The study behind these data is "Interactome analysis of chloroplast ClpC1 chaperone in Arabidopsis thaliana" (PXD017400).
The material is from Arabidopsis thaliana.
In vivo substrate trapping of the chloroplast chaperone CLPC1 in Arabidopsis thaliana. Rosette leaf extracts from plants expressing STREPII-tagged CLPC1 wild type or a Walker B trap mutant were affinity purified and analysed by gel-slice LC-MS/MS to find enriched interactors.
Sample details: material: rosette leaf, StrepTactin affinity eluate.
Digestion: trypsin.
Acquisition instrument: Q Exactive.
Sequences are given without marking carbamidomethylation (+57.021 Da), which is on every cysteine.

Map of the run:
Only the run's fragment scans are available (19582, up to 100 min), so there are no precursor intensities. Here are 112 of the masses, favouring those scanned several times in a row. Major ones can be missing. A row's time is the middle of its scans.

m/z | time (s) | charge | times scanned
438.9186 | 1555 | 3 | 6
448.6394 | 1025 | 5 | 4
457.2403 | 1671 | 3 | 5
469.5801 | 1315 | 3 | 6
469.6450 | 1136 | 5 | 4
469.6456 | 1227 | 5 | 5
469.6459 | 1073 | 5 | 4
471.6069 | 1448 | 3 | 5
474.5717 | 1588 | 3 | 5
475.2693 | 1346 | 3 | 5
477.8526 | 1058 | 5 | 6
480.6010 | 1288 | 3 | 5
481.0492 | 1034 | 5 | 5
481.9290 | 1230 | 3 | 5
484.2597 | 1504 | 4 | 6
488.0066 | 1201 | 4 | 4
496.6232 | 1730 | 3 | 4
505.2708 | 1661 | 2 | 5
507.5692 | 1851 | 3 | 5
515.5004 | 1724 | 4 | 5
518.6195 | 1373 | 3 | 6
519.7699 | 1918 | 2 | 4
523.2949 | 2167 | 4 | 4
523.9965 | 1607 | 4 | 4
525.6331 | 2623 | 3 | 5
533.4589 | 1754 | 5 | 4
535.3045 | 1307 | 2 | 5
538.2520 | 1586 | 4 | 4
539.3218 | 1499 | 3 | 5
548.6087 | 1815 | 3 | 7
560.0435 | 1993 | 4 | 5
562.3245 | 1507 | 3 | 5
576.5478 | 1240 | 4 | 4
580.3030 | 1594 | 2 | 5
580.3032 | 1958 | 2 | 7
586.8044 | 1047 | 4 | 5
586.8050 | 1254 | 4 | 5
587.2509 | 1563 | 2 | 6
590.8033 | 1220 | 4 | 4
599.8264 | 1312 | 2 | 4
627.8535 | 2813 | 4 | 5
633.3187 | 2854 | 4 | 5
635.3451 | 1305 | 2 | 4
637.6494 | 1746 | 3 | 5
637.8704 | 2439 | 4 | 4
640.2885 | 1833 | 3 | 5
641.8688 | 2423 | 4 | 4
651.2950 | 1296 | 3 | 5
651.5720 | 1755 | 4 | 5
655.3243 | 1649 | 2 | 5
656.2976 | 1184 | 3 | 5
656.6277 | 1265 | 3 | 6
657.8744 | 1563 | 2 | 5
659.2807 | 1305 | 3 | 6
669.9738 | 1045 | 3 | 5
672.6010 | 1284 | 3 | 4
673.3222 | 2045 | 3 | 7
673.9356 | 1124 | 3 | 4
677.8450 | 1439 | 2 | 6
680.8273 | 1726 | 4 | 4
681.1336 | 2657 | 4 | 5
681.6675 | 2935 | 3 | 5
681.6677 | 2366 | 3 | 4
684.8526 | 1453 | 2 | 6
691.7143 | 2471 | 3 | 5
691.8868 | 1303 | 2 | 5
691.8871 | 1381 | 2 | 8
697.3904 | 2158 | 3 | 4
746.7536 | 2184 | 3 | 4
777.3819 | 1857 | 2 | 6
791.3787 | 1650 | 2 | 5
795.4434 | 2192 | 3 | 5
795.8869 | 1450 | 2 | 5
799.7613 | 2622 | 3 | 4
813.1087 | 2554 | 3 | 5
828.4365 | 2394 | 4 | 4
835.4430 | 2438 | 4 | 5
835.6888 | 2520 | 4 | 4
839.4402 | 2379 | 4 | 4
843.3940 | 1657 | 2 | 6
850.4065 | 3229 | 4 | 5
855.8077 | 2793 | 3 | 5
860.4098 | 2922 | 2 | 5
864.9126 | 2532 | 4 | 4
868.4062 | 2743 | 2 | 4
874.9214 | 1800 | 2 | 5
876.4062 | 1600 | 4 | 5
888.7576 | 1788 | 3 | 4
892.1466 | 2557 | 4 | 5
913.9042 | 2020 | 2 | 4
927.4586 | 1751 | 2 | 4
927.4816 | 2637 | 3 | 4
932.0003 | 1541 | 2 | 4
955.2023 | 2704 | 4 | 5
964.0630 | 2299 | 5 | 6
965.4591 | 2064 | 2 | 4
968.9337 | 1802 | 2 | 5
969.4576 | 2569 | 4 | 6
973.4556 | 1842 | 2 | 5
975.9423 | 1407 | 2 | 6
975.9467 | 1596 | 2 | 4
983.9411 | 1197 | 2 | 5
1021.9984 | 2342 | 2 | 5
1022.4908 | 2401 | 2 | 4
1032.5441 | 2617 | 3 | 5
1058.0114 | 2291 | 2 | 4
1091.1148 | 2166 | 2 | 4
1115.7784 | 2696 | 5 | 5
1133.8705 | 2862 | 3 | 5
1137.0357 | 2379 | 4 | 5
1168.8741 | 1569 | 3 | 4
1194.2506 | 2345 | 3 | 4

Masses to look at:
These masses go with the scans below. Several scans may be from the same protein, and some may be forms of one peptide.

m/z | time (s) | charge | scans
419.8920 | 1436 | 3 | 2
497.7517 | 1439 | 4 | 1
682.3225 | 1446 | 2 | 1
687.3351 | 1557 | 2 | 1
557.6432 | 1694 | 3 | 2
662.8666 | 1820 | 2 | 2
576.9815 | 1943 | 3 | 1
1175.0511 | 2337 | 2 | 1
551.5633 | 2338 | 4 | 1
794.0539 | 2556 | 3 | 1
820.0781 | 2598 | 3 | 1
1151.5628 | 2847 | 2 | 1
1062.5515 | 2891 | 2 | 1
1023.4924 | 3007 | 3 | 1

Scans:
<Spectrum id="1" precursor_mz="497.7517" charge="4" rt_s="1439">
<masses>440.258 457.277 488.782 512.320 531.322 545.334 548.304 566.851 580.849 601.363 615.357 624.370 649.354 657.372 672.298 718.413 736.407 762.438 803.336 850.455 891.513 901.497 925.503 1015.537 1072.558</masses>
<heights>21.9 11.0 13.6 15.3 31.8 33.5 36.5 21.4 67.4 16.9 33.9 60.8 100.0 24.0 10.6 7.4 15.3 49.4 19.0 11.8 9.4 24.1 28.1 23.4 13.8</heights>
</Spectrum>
Assignments: 548.30 is y_5, 649.35 is y_6, 762.44 is y_7, 803.34 is b_7, 925.50 is y_8
Proposed peptide: MKEGQNDIFYITGESKK [0.90]
Protein: Heat shock protein 90-2 (HSP90-2, P55737) (or a close relative)

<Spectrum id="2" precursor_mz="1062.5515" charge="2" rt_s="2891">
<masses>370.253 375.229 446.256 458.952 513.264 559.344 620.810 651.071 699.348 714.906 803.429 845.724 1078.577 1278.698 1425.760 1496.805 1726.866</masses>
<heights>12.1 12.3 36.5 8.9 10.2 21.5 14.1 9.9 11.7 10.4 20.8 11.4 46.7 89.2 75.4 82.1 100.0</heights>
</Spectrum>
Assignments: 375.23 is y_3, 446.26 is y_4, 513.26 is b_5, 559.34 is y_5, 1078.58 is y_9, 1278.70 is y_11, 1425.76 is y_12, 1496.81 is y_13, 1726.87 is y_15
Proposed peptide: LGNLDDAFSLYEQVIAVEK [0.99]
Protein: Pre-mRNA-processing factor 39-1 (PRP39-1, Q93ZR3)

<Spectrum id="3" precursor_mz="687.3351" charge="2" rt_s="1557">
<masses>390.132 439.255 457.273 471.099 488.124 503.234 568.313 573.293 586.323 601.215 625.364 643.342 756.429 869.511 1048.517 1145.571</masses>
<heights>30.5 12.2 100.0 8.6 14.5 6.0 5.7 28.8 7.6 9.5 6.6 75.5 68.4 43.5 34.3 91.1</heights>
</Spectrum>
Assignments: 390.13 is b_3, 457.27 is y_4, 568.31 is y_5-H2O, 586.32 is y_5, 756.43 is y_7, 869.51 is y_8
Proposed peptide: EMEDLGLEPNVK [0.90]
Protein: Pentatricopeptide repeat-containing protein At5g50280, chloroplastic (EMB1006, Q9FGR7)

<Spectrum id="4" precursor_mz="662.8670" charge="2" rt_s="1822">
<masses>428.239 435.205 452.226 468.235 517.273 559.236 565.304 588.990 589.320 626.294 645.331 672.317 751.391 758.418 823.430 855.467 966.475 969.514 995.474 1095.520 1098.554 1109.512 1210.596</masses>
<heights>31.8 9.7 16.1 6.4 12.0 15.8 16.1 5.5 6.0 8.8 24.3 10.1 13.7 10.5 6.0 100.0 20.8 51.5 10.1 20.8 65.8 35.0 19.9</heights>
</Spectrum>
Assignments: 428.24 is y_7^2, 517.27 is y_4, 645.33 is y_5, 758.42 is y_6, 855.47 is y_7, 969.51 is y_8, 1098.55 is y_9
Proposed peptide: ILENPIQNLDR [0.99]
Protein: Pre-mRNA-processing factor 39-1 (PRP39-1, Q93ZR3)

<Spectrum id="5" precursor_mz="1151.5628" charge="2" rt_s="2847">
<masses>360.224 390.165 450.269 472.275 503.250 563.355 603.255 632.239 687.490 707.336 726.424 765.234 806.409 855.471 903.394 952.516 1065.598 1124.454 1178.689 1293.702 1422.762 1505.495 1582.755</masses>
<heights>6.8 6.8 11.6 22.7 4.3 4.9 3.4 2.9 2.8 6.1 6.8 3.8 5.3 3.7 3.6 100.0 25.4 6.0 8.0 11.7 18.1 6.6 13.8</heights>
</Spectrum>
Assignments: 360.22 is b_3, 390.17 is internal-PEY, 450.27 is y_4, 503.25 is internal-IPEY, 563.36 is y_5, 707.34 is internal-PEYLGF, 726.42 is y_6, 855.47 is y_7, 952.52 is y_8, 1065.60 is y_9, 1124.45 is b_9, 1178.69 is y_10, 1293.70 is y_11, 1422.76 is y_12, 1582.76 is y_13
Proposed peptide: VFIMDNCEDIIPEYLGFVK [0.99]
Protein: Heat shock protein 90-2 (HSP90-2, P55737) (or a close relative)

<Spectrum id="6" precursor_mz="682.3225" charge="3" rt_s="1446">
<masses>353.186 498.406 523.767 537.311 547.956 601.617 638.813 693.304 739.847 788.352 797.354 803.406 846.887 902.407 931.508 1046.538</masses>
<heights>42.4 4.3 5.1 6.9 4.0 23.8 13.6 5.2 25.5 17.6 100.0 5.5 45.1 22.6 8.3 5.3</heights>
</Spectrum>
Assignments: 353.19 is b_3, 523.77 is y_9^2, 537.31 is y_5, 638.81 is y_11^2, 739.85 is y_13^2, 788.35 is y_14-H2O^2, 797.35 is y_14^2, 803.41 is y_7, 846.89 is y_15^2, 902.41 is y_16-NH3^2, 931.51 is y_8, 1046.54 is y_9
Proposed peptide: [Gln->pyro-Glu]-QLQVDDSTEDKEHFTAAK [0.90]
Protein: TSK-associating protein 1 (TSA1, F4ICX9)

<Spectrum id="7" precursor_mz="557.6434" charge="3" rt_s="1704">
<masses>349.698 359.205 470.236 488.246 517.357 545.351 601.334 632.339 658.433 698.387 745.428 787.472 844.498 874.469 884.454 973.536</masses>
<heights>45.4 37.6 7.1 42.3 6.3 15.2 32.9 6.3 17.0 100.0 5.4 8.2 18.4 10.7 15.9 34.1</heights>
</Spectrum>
Assignments: 349.70 is y_6^2, 359.21 is y_3, 470.24 is y_4-H2O, 488.25 is y_4, 517.36 is a_5, 545.35 is b_5, 601.33 is y_5, 658.43 is b_6, 698.39 is y_6, 787.47 is b_7, 844.50 is b_8, 884.45 is y_8, 973.54 is b_9
Proposed peptide: KIGVFIEGEPIEPSR [0.99]
Protein: Acetyl-coenzyme A carboxylase carboxyl transferase subunit alpha, chloroplastic (CAC3, Q9LD43)

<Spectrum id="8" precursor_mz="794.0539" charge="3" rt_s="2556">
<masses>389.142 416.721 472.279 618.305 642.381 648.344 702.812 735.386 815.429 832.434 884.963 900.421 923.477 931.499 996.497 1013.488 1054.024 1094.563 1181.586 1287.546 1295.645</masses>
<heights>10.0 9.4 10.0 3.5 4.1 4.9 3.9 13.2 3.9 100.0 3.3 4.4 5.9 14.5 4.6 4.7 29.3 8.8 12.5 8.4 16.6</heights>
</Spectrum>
Assignments: 389.14 is b_3, 416.72 is y_7^2, 648.34 is y_5, 735.39 is y_6, 832.43 is y_7, 931.50 is y_8, 996.50 is y_17^2, 1054.02 is y_18^2, 1094.56 is y_9, 1181.59 is y_10, 1295.65 is y_11
Proposed peptide: SWDFLGLEHNSYVPSSSIWR [0.90]
Protein: Subtilisin-like protease SBT5.3 (AIR3, Q9ZSP5)

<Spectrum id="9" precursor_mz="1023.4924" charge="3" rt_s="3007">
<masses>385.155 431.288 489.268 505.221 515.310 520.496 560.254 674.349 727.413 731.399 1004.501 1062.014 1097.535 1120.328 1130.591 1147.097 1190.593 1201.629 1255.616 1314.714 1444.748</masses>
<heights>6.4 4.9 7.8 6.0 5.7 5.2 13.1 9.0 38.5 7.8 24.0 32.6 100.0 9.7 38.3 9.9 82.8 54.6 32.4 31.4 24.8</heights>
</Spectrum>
Assignments: 560.25 is b_4, 727.41 is y_6, 1004.50 is y_17^2, 1062.01 is y_18^2, 1097.54 is y_19^2, 1190.59 is y_21^2
Proposed peptide: [Gln->pyro-Glu]-QYVWESVADSSSYLIREETDPDNILR [0.60]; other [0.40]
Protein: Heat shock protein 90-5, chloroplastic (HSP90-5, Q9SIF2), if the peptide is right

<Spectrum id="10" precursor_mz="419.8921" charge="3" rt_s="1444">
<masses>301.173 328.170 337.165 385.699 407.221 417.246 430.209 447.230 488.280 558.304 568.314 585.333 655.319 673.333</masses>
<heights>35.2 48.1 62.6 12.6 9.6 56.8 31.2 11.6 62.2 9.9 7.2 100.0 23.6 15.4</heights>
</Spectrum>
Assignments: 337.17 is b_6^2, 488.28 is y_4, 585.33 is y_5, 655.32 is b_6-H2O
Proposed peptide: VRSESNPLAER [0.60]; other [0.40]
Protein: hypothetical protein (AT9943_LOCUS16427, A0A7G2F1S3), if the peptide is right

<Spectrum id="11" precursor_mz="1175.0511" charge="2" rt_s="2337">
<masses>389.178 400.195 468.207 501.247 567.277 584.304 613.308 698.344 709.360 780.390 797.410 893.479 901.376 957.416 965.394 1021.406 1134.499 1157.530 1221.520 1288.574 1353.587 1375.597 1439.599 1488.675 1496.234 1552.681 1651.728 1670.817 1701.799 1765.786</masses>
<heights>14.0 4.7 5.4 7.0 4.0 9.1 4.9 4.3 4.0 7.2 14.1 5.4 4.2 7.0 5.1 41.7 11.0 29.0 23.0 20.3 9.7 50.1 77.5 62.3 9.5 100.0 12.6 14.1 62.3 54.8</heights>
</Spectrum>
Assignments: 468.21 is b_5-NH3, 501.25 is y_3, 567.28 is b_6-NH3, 584.30 is b_6, 698.34 is b_7, 780.39 is b_8-NH3, 797.41 is b_8, 893.48 is b_9-NH3, 1021.41 is y_9, 1134.50 is y_10, 1157.53 is y_11-CH4SO, 1221.52 is y_11, 1375.60 is y_13-CH4SO, 1439.60 is y_13, 1488.68 is y_14-CH4SO, 1552.68 is y_14, 1651.73 is y_15, 1701.80 is y_16-CH4SO, 1765.79 is y_16
Proposed peptide: AIADNVNVLSMSLGGGM[Oxidation]SDYYR [0.90]
Protein: Subtilisin-like protease SBT1.7 (SBT1.7, O65351)

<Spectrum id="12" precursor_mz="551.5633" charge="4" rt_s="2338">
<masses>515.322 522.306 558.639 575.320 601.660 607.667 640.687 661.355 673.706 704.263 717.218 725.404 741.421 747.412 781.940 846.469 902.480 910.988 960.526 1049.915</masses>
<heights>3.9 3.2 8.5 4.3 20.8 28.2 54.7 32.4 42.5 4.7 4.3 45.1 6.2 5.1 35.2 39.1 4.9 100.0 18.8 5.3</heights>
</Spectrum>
Assignments: 515.32 is y_4, 607.67 is y_14^3, 640.69 is y_15^3, 661.36 is y_10^2, 673.71 is y_16^3, 725.40 is y_11^2, 741.42 is y_6, 781.94 is y_12^2, 846.47 is y_13^2, 902.48 is y_14-NH3^2, 910.99 is y_14^2, 960.53 is y_15^2
Proposed peptide: ALVVEELKNYFRPELLNR [0.99]
Protein: Chaperone protein ClpD, chloroplastic (CLPD, P42762)

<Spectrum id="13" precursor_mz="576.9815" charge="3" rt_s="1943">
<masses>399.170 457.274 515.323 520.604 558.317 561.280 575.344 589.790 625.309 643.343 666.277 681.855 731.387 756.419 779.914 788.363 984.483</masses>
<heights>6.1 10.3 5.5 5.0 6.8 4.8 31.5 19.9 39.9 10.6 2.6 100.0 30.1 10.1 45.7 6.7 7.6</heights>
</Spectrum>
Assignments: 558.32 is y_4-NH3, 561.28 is y_9^2, 575.34 is y_4, 589.79 is y_10^2, 625.31 is y_11^2, 681.86 is y_12^2, 731.39 is y_13^2, 779.91 is y_14^2
Proposed peptide: AVPVLAGVCATDPFRR [0.90]
Protein: AT5G66420 protein (At5g66420, Q9FJZ7)

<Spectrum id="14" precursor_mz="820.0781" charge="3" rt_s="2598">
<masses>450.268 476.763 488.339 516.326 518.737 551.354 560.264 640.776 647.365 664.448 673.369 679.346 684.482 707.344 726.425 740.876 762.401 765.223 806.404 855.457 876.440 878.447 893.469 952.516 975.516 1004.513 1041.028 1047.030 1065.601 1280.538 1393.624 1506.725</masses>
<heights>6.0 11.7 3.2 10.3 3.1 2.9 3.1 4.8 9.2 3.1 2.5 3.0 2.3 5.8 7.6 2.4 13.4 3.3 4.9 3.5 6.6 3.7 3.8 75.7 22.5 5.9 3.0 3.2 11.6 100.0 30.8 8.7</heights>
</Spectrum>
Relative to scan 5, this peptide measures about 156.10 Da heavier. Shared peaks include scan 5's y_4, y_6, y_7, y_8 and y_9. Moved by the same mass: that scan's b_3 to 516.33 (b_4 here), b_9 to 1280.54 (b_10 here).
Assignments: 450.27 is y_4, 476.76 is y_8^2, 516.33 is b_4, 518.74 is b_8^2, 640.78 is b_10^2, 647.37 is b_5, 707.34 is internal-PEYLGF, 726.43 is y_6, 762.40 is b_6, 855.46 is y_7, 876.44 is b_7, 952.52 is y_8, 1065.60 is y_9, 1280.54 is b_10, 1393.62 is b_11, 1506.73 is b_12
Proposed peptide: RVFIMDNCEDIIPEYLGFVK [0.99]
Protein: Heat shock protein 90-2 (HSP90-2, P55737) (or a close relative)

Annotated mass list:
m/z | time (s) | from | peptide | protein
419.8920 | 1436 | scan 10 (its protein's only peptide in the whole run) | VRSESNPLAER (uncertain) | hypothetical protein (A0A7G2F1S3), if the peptide is right (rests on one peptide)
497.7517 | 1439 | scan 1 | MKEGQNDIFYITGESKK | HSP90-2 (or a close relative)
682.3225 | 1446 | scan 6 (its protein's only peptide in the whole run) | [Gln->pyro-Glu]-QLQVDDSTEDKEHFTAAK | TSA1 (rests on one peptide)
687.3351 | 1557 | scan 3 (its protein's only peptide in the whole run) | EMEDLGLEPNVK | EMB1006 (rests on one peptide)
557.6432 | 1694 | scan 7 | KIGVFIEGEPIEPSR | CAC3
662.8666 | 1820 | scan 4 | ILENPIQNLDR | PRP39-1
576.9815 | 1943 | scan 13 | AVPVLAGVCATDPFRR | AT5G66420 protein (Q9FJZ7)
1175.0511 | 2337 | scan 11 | AIADNVNVLSMSLGGGM[Oxidation]SDYYR | SBT1.7
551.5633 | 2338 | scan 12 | ALVVEELKNYFRPELLNR | CLPD
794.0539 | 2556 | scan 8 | SWDFLGLEHNSYVPSSSIWR | AIR3
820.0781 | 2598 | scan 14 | RVFIMDNCEDIIPEYLGFVK | HSP90-2 (or a close relative)
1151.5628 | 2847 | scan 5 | VFIMDNCEDIIPEYLGFVK | HSP90-2 (or a close relative)
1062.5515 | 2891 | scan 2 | LGNLDDAFSLYEQVIAVEK | PRP39-1
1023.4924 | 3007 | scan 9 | [Gln->pyro-Glu]-QYVWESVADSSSYLIREETDPDNILR (uncertain) | HSP90-5, if the peptide is right

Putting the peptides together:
- Scans 1, 5 and 14: 3 peptides of Heat shock protein 90-2 (HSP90-2, P55737). These scans cover residues 338-357 and 455-471 of its 699 residues. Each could also come from a close relative.
- Scans 2 and 4: 2 peptides of Pre-mRNA-processing factor 39-1 (PRP39-1, Q93ZR3). These scans cover residues 234-244 and 478-496 of its 768 residues.